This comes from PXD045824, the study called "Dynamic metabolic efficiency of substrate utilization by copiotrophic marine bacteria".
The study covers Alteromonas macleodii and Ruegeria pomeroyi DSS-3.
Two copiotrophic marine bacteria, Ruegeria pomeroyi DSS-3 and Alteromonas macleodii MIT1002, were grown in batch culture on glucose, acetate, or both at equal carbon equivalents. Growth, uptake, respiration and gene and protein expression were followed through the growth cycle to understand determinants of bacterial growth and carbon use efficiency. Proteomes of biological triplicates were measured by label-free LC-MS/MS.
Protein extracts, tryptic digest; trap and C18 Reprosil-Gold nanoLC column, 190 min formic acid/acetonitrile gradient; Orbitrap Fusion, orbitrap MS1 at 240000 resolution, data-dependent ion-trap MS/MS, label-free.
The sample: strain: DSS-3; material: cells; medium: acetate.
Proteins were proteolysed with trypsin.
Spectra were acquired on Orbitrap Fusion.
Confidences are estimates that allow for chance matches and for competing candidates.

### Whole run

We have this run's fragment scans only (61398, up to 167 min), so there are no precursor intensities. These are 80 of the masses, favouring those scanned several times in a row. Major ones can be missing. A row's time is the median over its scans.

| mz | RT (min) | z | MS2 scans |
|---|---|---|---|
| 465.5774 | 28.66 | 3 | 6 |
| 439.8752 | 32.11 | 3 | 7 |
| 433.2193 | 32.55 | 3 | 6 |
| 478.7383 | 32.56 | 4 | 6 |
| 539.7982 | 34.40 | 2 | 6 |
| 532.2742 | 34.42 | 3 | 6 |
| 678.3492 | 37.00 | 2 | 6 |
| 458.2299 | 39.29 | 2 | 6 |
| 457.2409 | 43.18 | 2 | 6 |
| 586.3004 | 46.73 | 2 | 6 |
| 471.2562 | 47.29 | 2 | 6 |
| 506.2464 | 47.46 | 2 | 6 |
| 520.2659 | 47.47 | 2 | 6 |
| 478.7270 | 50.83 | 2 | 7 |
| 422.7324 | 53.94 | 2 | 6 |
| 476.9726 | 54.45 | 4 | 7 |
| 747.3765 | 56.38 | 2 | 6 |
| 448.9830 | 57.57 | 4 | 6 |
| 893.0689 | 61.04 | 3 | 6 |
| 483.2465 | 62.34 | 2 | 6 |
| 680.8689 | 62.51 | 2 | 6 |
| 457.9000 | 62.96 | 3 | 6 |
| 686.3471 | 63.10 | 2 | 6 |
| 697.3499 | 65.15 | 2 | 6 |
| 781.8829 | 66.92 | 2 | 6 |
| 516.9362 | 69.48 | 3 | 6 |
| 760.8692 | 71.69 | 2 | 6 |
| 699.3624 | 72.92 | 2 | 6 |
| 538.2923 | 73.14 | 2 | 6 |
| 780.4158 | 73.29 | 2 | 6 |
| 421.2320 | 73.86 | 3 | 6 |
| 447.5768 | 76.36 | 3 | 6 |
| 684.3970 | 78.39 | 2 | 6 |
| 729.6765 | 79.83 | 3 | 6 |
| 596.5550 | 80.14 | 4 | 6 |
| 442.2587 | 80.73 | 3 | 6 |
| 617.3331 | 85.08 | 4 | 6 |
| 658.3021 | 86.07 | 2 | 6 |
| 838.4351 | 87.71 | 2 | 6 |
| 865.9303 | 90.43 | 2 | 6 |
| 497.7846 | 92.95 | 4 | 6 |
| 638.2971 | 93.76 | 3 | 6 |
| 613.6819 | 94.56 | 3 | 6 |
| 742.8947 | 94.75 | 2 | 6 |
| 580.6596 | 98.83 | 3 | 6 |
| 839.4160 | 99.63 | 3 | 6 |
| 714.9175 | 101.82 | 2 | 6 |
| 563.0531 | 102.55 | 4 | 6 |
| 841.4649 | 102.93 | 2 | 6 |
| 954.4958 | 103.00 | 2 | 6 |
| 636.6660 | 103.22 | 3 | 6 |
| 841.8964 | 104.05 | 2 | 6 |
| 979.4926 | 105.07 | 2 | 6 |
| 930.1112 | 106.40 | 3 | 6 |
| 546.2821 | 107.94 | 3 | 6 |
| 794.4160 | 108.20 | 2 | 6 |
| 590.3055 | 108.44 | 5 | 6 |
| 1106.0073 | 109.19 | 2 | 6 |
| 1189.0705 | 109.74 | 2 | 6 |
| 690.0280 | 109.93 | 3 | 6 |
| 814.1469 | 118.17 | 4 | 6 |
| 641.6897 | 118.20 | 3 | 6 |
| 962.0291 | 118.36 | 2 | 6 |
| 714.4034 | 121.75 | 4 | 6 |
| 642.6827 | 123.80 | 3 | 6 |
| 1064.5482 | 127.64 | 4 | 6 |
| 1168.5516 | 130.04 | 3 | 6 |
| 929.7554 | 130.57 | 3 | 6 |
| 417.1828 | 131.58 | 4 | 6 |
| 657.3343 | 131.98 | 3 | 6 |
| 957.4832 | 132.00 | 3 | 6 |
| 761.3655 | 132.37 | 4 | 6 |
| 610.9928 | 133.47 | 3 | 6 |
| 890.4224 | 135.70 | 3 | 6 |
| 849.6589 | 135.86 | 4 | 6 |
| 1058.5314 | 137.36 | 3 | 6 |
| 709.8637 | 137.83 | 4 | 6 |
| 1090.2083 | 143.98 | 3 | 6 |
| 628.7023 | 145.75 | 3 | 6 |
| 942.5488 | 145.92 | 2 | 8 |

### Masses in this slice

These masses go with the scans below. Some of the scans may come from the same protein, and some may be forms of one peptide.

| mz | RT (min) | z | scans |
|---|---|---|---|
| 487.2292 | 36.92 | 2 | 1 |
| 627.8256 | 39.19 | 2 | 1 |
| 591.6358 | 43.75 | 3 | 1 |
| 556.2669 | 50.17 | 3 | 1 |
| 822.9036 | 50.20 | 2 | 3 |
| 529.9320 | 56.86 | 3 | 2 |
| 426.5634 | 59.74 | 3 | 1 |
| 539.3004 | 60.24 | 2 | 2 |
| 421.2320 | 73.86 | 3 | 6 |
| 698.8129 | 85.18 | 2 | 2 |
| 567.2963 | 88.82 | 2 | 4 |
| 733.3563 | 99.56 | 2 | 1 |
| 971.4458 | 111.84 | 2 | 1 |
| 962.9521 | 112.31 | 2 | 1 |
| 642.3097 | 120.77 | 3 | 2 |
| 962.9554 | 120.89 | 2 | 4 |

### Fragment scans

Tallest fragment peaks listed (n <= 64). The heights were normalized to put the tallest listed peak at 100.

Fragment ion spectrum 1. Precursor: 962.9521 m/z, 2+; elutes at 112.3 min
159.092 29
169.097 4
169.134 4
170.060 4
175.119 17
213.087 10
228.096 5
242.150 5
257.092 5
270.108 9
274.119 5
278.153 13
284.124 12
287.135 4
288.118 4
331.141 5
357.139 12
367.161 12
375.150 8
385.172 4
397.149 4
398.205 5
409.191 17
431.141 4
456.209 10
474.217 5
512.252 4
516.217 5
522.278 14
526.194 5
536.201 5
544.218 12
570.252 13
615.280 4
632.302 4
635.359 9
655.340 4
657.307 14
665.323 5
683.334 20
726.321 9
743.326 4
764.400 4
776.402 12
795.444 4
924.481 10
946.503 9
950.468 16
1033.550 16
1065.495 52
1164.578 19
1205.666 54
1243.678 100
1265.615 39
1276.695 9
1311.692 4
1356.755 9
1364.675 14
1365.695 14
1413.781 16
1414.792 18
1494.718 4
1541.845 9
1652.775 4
Identified fragments: 1065.50 is y9+, 1265.62 is y11+, 159.09 is Imm-W, 1164.58 is y10+, 409.19 is y3+, 950.47 is y8+, 1364.68 is y12+, 522.28 is y4+, 278.15 is y2+, 270.11 is internal GTE-H2O, 635.36 is y5+, 375.15 is internal SGTE, 274.12 is b2+, 331.14 is b3+, 431.14 is internal DGEE, 288.12 is internal GTE, 743.33 is b7-H2O+, 764.40 is y6+
Sequences that fit:
1. WSGTEVTVDGEELLMMK (secure, 99%)
From: Co-chaperonin GroES (groES, Q5LV16)

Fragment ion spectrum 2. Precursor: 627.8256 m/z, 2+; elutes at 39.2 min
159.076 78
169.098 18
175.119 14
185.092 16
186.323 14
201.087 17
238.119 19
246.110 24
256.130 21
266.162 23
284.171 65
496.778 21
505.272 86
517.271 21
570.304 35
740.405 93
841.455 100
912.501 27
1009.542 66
Identified fragments: no ion series assigned
Sequences that fit: unidentified

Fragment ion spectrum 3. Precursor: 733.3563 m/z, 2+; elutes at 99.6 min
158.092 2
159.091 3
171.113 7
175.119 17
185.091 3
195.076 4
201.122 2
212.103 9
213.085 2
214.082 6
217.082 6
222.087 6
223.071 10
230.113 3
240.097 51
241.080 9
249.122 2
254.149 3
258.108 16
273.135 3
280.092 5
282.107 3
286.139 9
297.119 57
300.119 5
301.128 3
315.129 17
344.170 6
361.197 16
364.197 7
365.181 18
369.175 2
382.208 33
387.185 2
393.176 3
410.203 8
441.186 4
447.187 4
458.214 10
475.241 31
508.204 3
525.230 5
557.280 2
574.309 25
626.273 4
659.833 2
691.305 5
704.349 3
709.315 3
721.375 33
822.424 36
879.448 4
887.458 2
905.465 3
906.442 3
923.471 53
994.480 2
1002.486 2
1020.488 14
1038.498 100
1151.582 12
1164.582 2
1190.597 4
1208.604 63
Identified fragments: 1038.50 is y8+, 1208.60 is y10+, 297.12 is b3-H2O+, 923.47 is y7+, 240.10 is b2-H2O+, 822.42 is y6+, 721.38 is y5+, 475.24 is y3+, 574.31 is y4+, 315.13 is b3+, 175.12 is y1+, 258.11 is b2+, 361.20 is y2+, 1020.49 is y8-H2O+, 1151.58 is y9+, 458.21 is y3-NH3+, 241.08 is b2-NH3+, 286.14 is internal GID, 410.20 is b4-H2O+, 171.11 is internal GI, 344.17 is y2-NH3+, 217.08 is internal DT, 525.23 is b5-H2O+, 626.27 is b6-H2O+, 1190.60 is y10-H2O+, 905.47 is y7-H2O+, 159.09 is Imm-W, 301.13 is internal NW, 906.44 is y7-NH3+, 273.14 is internal NW-CO, 230.11 is a2+, 704.35 is y5-NH3+, 158.09 is y1-NH3+, 557.28 is y4-NH3+, 659.83 is y11-H2O++, 249.12 is internal TF, 387.19 is internal GIDT
Sequences that fit:
1. EQGIDTTFVNWR (secure, 99%)
From: Bordetella uptake gene family protein (SPO0186, Q5LWY4)

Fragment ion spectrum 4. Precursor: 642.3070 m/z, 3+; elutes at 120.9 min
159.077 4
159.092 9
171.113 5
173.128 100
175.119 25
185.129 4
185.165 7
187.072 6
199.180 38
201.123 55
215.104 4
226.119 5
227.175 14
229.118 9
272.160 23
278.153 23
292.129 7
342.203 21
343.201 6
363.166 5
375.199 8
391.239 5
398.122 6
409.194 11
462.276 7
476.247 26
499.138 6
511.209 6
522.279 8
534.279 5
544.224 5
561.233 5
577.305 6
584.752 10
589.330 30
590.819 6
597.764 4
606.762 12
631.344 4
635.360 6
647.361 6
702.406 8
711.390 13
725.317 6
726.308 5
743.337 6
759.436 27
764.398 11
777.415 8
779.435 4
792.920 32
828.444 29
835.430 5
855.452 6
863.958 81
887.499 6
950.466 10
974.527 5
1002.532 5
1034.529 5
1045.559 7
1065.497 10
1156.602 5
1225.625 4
Same neutral mass as scan 1, in a different charge state, but 9 min later. The peaks in common include scan 1's y2+, y3+, y4+, y5+, y6+, y8+ and y9+.
Identified fragments: 278.15 is y2+, 764.40 is y6+, 409.19 is y3+, 1065.50 is y9+, 950.47 is y8+, 159.09 is Imm-W, 522.28 is y4+, 743.34 is b7-H2O+, 635.36 is y5+, 561.23 is b5+
Sequences that fit:
1. WSGTEVTVDGEELLMMK (probable, 90%)
From: Co-chaperonin GroES (groES, Q5LV16)

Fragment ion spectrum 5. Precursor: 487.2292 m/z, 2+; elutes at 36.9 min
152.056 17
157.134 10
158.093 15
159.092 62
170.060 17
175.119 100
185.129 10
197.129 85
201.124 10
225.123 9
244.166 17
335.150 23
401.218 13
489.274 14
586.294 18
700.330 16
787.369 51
Identified fragments: 175.12 is y1+, 159.09 is Imm-W, 787.37 is y7+, 586.29 is y5+, 700.33 is y6+, 158.09 is y1-NH3+, 401.22 is y3+
Sequences that fit:
1. WSNANPER (secure, 99%)
From: Uncharacterized protein (SPO3605, Q5LMF8)

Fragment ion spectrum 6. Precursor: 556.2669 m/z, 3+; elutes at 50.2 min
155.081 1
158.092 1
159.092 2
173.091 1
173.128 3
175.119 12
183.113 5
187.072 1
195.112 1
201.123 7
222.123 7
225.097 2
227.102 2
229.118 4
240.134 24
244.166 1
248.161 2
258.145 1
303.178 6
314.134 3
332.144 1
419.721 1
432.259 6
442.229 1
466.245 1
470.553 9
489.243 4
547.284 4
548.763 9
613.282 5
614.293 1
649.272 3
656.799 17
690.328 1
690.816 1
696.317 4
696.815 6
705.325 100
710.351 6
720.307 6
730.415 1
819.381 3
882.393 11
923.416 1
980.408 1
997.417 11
Identified fragments: 705.33 is y14++, 240.13 is b2-H2O+, 656.80 is y13++, 175.12 is y1+, 470.55 is y14+++, 696.82 is y14-NH3++, 720.31 is y7+, 303.18 is y3+, 613.28 is y12++, 696.32 is y14-H2O++, 489.24 is y5+, 649.27 is y6+, 819.38 is y8+, 187.07 is internal GE, 258.15 is b2+, 442.23 is b4+, 158.09 is y1-NH3+
Sequences that fit:
1. EKPSEGVVVAC[Carbamidomethyl]GEGAR and a sodium ion in place of a proton (+21.982 Da), position not fixed by the fragments (probable, 90%)
From: Co-chaperonin GroES (groES, Q5LV16)

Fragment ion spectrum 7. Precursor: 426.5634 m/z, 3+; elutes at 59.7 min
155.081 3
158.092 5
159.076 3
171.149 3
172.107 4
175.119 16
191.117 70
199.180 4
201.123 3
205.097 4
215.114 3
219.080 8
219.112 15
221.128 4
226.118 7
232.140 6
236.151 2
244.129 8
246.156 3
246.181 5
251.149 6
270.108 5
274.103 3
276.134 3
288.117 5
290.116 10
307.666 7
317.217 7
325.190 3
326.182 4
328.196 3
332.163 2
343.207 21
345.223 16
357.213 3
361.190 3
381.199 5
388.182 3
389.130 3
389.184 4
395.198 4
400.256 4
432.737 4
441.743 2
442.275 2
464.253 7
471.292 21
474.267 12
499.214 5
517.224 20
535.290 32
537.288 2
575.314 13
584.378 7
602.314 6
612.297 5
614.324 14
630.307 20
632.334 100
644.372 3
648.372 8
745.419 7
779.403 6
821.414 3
Identified fragments: 535.29 is y5+, 471.29 is y5-CH4SO+, 630.31 is b6+, 517.22 is b5+, 474.27 is y9++, 290.12 is internal AM[Oxidation]A, 648.37 is y6+, 244.13 is b2+, 584.38 is y6-CH4SO+, 464.25 is y4+, 317.22 is y3+, 226.12 is b2-H2O+, 602.31 is a6+, 612.30 is b6-H2O+, 499.21 is b5-H2O+, 246.18 is y2+, 389.18 is internal AM[Oxidation]AV, 400.26 is y4-CH4SO+, 274.10 is internal SGE, 389.13 is internal DSGE, 388.18 is b4+, 332.16 is internal IAM[Oxidation]
Sequences that fit:
1. KDSGELIAM[Oxidation]AVK (secure, 99%)
From: Co-chaperonin GroES (groES, Q5LV16)

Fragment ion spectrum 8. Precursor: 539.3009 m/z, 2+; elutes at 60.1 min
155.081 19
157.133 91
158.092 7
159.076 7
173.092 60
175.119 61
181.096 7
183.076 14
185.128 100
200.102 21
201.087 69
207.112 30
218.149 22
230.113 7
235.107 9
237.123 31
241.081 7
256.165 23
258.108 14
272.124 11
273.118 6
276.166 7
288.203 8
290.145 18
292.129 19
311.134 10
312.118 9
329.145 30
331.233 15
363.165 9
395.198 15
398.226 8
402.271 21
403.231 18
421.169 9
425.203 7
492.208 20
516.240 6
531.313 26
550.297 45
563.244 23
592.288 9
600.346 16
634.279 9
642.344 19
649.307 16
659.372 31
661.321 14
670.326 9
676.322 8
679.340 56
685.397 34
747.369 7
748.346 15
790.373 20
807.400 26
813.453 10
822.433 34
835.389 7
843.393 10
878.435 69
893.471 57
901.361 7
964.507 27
Identified fragments: 185.13 is b2+, 157.13 is a2+, 893.47 is y8+, 822.43 is y7+, 659.37 is y6+, 329.15 is internal QEA, 964.51 is y9+, 531.31 is y5+, 256.17 is b3+, 218.15 is y2+, 402.27 is y4+, 492.21 is internal AYQE, 642.34 is y6-NH3+, 331.23 is y3+, 311.13 is internal QEA-H2O, 421.17 is internal YQE, 363.17 is internal AYQ, 747.37 is b7+
Sequences that fit:
1. LAAYQEAIAK (secure, 99%)
From: Bordetella uptake gene family protein (SPO0186, Q5LWY4)
Likely interfering peptide: AEAQEFIDR [z=2] - 175.12 is y1+, 201.09 is b2+, 272.12 is b3+, 290.15 is y2+, 403.23 is y3+, 550.30 is y4+, 679.34 is y5+, 807.40 is y6+, 878.44 is y7+

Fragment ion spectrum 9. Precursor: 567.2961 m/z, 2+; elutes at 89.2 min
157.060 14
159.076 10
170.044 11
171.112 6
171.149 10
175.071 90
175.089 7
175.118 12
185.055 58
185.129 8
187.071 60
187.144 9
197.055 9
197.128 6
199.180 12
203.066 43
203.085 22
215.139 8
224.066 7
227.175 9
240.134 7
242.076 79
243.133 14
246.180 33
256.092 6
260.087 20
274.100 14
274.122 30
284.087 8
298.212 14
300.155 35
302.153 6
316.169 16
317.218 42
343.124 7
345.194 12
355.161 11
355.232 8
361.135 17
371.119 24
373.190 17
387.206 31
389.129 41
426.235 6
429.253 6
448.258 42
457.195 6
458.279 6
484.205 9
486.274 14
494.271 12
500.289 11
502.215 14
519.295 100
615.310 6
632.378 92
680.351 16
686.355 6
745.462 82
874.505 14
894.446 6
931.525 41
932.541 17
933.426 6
Identified fragments: 519.30 is y5+, 632.38 is y6+, 175.07 is a2+, 745.46 is y7+, 242.08 is b3-H2O+, 187.07 is internal GE, 185.06 is b2-H2O+, 203.07 is b2+, 448.26 is y4+, 317.22 is y3+, 931.53 is y9+, 389.13 is b4+, 300.16 is internal GEL, 246.18 is y2+, 387.21 is internal IAMA, 274.12 is internal AMA, 371.12 is b4-H2O+, 203.09 is internal AM, 260.09 is b3+, 373.19 is internal AMAV, 361.14 is a4+, 316.17 is internal IAM, 874.51 is y8+, 502.22 is b5+, 298.21 is internal LIA, 243.13 is internal EL, 199.18 is internal LI-CO, 159.08 is internal GE-CO, 227.18 is internal LI, 484.21 is b5-H2O+, 215.14 is internal EL-CO, 185.13 is internal IA, 175.09 is internal AM-CO, 171.11 is internal AV, 302.15 is internal MAV, 429.25 is internal LIAM
Sequences that fit:
1. DSGELIAMAVK (secure, 99%)
From: Co-chaperonin GroES (groES, Q5LV16)

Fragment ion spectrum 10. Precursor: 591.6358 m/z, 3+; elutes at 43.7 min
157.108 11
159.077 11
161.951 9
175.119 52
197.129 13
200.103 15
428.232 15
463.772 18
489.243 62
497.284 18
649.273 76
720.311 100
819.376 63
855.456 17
Compared with scan 6, this peptide measures about 106.11 Da heavier. The peaks in common include that scan's y1+, y5+, y6+, y7+ and y8+.
Identified fragments: 720.31 is y7+, 649.27 is y6+, 819.38 is y8+, 489.24 is y5+, 175.12 is y1+, 855.46 is b8+, 428.23 is b8++, 157.11 is y1-H2O+
Sequences that fit:
1. KEKPSEGVVVAC[Carbamidomethyl]GEGAR (probable, 90%)
From: Co-chaperonin GroES (groES, Q5LV16)

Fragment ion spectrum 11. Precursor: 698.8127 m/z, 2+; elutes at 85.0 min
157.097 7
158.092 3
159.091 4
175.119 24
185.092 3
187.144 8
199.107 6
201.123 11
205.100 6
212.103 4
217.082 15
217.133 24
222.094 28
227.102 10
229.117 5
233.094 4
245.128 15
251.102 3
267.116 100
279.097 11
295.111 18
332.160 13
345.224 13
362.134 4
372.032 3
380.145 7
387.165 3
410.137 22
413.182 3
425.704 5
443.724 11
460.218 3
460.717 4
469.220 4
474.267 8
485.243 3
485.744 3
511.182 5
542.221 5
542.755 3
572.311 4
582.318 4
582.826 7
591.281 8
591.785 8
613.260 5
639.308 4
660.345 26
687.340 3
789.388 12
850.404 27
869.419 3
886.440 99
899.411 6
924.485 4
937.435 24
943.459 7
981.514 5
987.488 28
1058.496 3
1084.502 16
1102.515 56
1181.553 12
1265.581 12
Identified fragments: 267.12 is a2+, 886.44 is y7+, 1102.52 is y9+, 987.49 is y8+, 660.35 is y5+, 175.12 is y1+, 410.14 is b3+, 295.11 is b2+, 1084.50 is y9-H2O+, 217.08 is internal DT, 345.22 is y3+, 789.39 is y6+, 1265.58 is y10+, 279.10 is internal YD, 443.72 is y7++, 227.10 is internal PE, 474.27 is y4+, 380.15 is internal YDT, 199.11 is internal TP, 613.26 is internal PEWEA, 542.22 is internal PEWE, 511.18 is b4+, 362.13 is internal YDT-H2O, 159.09 is Imm-W, 485.74 is y8-H2O++ M+1, 387.17 is internal WEA, 869.42 is y7-NH3+, 158.09 is y1-NH3+, 251.10 is internal YD-CO, 485.24 is y8-H2O++, 542.76 is y9-H2O++, 413.18 is internal PEW
Sequences that fit:
1. MYDTPEWEAVR (secure, 99%)
From: Bordetella uptake gene family protein (SPO0186, Q5LWY4)
Likely interfering peptide: LTPFSPNSETFR [z=2] - 639.31 is y5+, 850.40 is y7+, 937.44 is y8+, 1181.55 is y10+

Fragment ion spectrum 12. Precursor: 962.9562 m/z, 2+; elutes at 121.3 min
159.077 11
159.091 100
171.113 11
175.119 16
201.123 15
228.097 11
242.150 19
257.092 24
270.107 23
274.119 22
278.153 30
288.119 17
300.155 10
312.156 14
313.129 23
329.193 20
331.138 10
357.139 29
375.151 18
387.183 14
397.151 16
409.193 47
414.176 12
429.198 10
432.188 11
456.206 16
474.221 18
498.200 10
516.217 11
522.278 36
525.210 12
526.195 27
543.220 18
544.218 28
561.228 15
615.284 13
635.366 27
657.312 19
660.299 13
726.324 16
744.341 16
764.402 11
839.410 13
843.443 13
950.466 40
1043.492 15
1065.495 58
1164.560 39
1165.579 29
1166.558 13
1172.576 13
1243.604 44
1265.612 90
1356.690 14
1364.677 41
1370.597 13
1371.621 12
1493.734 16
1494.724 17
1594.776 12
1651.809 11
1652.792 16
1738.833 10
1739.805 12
The same neutral mass as scan 4, at another charge and at about the same time. Recurring here: that scan's b5+, y2+, y3+, y4+, y5+, y6+, y8+ and y9+.
Identified fragments: 159.09 is Imm-W, 1265.61 is y11+, 1065.50 is y9+, 409.19 is y3+, 1364.68 is y12+, 950.47 is y8+, 1164.56 is y10+, 522.28 is y4+, 278.15 is y2+, 635.37 is y5+, 270.11 is internal GTE-H2O, 313.13 is b3-H2O+, 274.12 is b2+, 375.15 is internal SGTE, 543.22 is b5-H2O+, 288.12 is internal GTE, 1493.73 is y13+, 201.12 is internal VT, 561.23 is b5+, 660.30 is b6+, 414.18 is b4-H2O+, 1594.78 is y14+, 764.40 is y6+, 1651.81 is y15+, 159.08 is internal GT, 432.19 is b4+, 1738.83 is y16+, 331.14 is b3+, 429.20 is internal GEEL
Sequences that fit:
1. WSGTEVTVDGEELLMMK (secure, 99%)
From: Co-chaperonin GroES (groES, Q5LV16)

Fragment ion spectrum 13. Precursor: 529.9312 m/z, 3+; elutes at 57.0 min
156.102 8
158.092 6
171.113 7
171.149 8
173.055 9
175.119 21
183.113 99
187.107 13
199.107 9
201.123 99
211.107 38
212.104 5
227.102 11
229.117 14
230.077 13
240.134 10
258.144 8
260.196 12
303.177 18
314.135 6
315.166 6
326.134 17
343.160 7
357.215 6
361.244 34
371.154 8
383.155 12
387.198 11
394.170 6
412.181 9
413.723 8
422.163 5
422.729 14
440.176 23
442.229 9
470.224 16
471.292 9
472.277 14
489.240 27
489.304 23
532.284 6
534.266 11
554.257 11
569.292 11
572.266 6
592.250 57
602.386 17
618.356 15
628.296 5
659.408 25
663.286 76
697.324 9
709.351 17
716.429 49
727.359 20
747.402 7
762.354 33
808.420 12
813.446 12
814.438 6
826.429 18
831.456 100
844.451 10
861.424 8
Relative to scan 6, the neutral mass is about 79.01 Da lighter. The peaks in common include scan 6's b2+, b4+, y1+, y3+ and y5+.
Identified fragments: 663.29 is y7+, 592.25 is y6+, 762.35 is y8+, 489.24 is y5+, 175.12 is y1+, 727.36 is b7+, 826.43 is b8+, 303.18 is y3+, 709.35 is b7-H2O+, 470.22 is internal PSEGV, 808.42 is b8-H2O+, 569.29 is internal PSEGVV, 240.13 is b2-H2O+, 442.23 is b4+, 371.15 is internal PSEG, 258.14 is b2+, 861.42 is y9+, 158.09 is y1-NH3+, 314.14 is internal PSE, 628.30 is b6+
Sequences that fit:
1. EKPSEGVVVACGEGAR (secure, 99%)
From: Co-chaperonin GroES (groES, Q5LV16)

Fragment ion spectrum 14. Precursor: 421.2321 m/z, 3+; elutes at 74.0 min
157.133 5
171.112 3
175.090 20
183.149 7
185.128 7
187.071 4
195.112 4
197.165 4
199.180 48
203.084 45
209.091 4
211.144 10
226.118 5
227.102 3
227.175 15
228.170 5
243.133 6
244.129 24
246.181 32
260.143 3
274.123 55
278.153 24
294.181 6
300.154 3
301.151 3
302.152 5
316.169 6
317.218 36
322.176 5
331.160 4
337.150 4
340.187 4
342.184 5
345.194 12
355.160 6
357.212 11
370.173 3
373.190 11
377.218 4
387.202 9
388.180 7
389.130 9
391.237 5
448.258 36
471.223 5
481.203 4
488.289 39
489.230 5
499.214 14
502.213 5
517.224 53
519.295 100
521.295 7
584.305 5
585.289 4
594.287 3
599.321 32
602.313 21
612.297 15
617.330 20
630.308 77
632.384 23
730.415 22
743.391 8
Against scan 7, the neutral mass is about 15.99 Da lighter. Shared peaks include scan 7's b2+, b4+, b5+, b6+, y2+ and y3+. Moved by the same mass: scan 7's y4+ to 448.26, y5+ to 519.30, y6+ to 632.38.
Identified fragments: 519.30 is y5+, 630.31 is b6+, 274.12 is internal AMA, 517.22 is b5+, 199.18 is internal LI-CO, 203.08 is internal AM, 317.22 is y3+, 448.26 is y4+, 246.18 is y2+, 244.13 is b2+, 632.38 is y6+, 602.31 is a6+, 175.09 is internal AM-CO, 227.18 is internal LI, 612.30 is b6-H2O+, 499.21 is b5-H2O+, 373.19 is internal AMAV, 389.13 is internal DSGE, 387.20 is internal IAMA, 743.39 is b7+, 388.18 is b4+, 185.13 is internal IA, 316.17 is internal IAM, 243.13 is internal EL, 226.12 is b2-H2O+, 228.17 is y2-H2O+, 302.15 is internal MAV, 489.23 is a5+, 157.13 is internal IA-CO, 187.07 is internal GE, 331.16 is b3+, 370.17 is b4-H2O+, 227.10 is b2-NH3+, 300.15 is internal GEL, 171.11 is internal AV
Sequences that fit:
1. KDSGELIAMAVK (secure, 99%)
From: Co-chaperonin GroES (groES, Q5LV16)

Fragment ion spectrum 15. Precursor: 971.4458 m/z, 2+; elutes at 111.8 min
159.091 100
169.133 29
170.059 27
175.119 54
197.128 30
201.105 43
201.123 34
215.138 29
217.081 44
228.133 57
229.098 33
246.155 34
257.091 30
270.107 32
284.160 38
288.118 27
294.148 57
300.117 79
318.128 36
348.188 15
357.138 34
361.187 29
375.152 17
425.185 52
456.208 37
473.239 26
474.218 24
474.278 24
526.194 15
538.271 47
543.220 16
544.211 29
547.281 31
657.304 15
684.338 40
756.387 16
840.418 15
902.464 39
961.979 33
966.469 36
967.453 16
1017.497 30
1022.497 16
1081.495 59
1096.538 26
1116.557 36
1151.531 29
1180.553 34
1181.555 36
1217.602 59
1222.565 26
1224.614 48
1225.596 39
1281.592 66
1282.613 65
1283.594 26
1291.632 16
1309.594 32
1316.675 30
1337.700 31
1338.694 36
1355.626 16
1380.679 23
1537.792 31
Identified fragments: 159.09 is Imm-W, 1281.59 is y11+, 1217.60 is y11-CH4SO+, 1081.50 is y9+, 294.15 is y2+, 425.19 is y3+, 538.27 is y4+, 902.46 is y8-CH4SO+, 966.47 is y8+, 1116.56 is y10-CH4SO+, 1181.56 is y10+ M+1, 1180.55 is y10+, 270.11 is internal GTE-H2O, 1316.68 is y12-CH4SO+, 1017.50 is y9-CH4SO+, 361.19 is y3-CH4SO+, 288.12 is internal GTE, 1380.68 is y12+, 375.15 is internal SGTE, 543.22 is b5-H2O+
Sequences that fit:
1. WSGTEVTVDGEELLMM[Oxidation]K picked at isotope +1 (probable, 85%)
From: Co-chaperonin GroES (groES, Q5LV16)

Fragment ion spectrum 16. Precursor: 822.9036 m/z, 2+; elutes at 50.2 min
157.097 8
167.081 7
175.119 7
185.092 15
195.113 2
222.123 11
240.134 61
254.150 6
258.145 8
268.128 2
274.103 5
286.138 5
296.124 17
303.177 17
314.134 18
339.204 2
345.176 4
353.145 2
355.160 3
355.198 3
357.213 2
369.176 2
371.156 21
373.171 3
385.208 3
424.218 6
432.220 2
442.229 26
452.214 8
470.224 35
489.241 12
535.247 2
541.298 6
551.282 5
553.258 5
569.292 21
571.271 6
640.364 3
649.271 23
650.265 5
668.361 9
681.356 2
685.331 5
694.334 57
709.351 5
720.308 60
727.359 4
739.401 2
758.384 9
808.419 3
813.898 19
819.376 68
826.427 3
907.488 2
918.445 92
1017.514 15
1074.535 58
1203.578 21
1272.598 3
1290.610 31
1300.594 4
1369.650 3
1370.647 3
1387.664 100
Against scan 13, this peptide measures about 57.02 Da heavier. The peaks in common include that scan's b2+, b4+, b7+, b8+, y1+, y3+ and y5+. Moved by the same mass: scan 13's y6+ to 649.27, y7+ to 720.31, y8+ to 819.38, y9+ to 918.45.
Identified fragments: 1387.66 is y14+, 918.45 is y9+, 819.38 is y8+, 240.13 is b2-H2O+, 720.31 is y7+, 1074.54 is y11+, 694.33 is y14++, 470.22 is internal PSEGV, 1290.61 is y13+, 442.23 is b4+, 649.27 is y6+, 569.29 is internal PSEGVV, 1203.58 is y12+, 371.16 is internal PSEG, 813.90 is precursor-H2O++, 314.13 is internal PSE, 303.18 is y3+, 296.12 is internal PSE-H2O, 1017.51 is y10+, 185.09 is internal PS, 489.24 is y5+, 758.38 is y15++, 258.15 is b2+, 157.10 is internal GV, 175.12 is y1+, 167.08 is internal PS-H2O, 424.22 is b4-H2O+, 571.27 is b5+, 709.35 is b7-H2O+, 553.26 is b5-H2O+, 286.14 is internal EGV, 274.10 is internal SEG, 685.33 is y14-H2O++, 727.36 is b7+, 373.17 is internal SEGV, 1370.65 is y14-NH3+, 1272.60 is y13-H2O+, 1369.65 is y14-H2O+, 808.42 is b8-H2O+, 826.43 is b8+, 355.20 is b3+, 385.21 is internal EGVV, 268.13 is internal EGV-H2O, 432.22 is y4+, 907.49 is b9-H2O+
Sequences that fit:
1. EKPSEGVVVAC[Carbamidomethyl]GEGAR (secure, 99%)
From: Co-chaperonin GroES (groES, Q5LV16)

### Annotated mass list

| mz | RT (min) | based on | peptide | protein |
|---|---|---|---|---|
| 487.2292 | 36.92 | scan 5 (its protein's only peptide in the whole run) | WSNANPER | Uncharacterized protein (Q5LMF8) (rests on one peptide) |
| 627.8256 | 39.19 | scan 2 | not assigned | - |
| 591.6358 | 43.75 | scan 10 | KEKPSEGVVVAC[Carbamidomethyl]GEGAR | groES |
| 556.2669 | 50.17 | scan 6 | EKPSEGVVVAC[Carbamidomethyl]GEGAR and a sodium ion in place of a proton (+21.982 Da), position not fixed by the fragments | groES |
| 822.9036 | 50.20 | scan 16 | EKPSEGVVVAC[Carbamidomethyl]GEGAR | groES |
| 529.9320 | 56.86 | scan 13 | EKPSEGVVVACGEGAR | groES |
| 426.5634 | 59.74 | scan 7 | KDSGELIAM[Oxidation]AVK | groES |
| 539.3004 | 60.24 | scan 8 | LAAYQEAIAK | Bordetella uptake gene family protein (Q5LWY4) |
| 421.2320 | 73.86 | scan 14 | KDSGELIAMAVK | groES |
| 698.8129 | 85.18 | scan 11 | MYDTPEWEAVR | Bordetella uptake gene family protein (Q5LWY4) |
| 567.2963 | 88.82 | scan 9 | DSGELIAMAVK | groES |
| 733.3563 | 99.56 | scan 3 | EQGIDTTFVNWR | Bordetella uptake gene family protein (Q5LWY4) |
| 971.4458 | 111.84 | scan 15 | WSGTEVTVDGEELLMM[Oxidation]K picked at isotope +1 | groES |
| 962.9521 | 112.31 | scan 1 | WSGTEVTVDGEELLMMK | groES |
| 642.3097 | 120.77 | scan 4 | WSGTEVTVDGEELLMMK | groES |
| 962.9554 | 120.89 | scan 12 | WSGTEVTVDGEELLMMK | groES |

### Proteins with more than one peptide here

- Scans 1, 4, 6, 7, 9, 10, 12, 13, 14, 15 and 16: 5 peptides of Co-chaperonin GroES (groES, Q5LV16). These scans cover residues 32-60 and 70-86 of its 95 residues.
- Scans 3, 8 and 11: 3 peptides of Bordetella uptake gene family protein (SPO0186, Q5LWY4). These scans cover residues 245-256 and 269-289 of its 325 residues.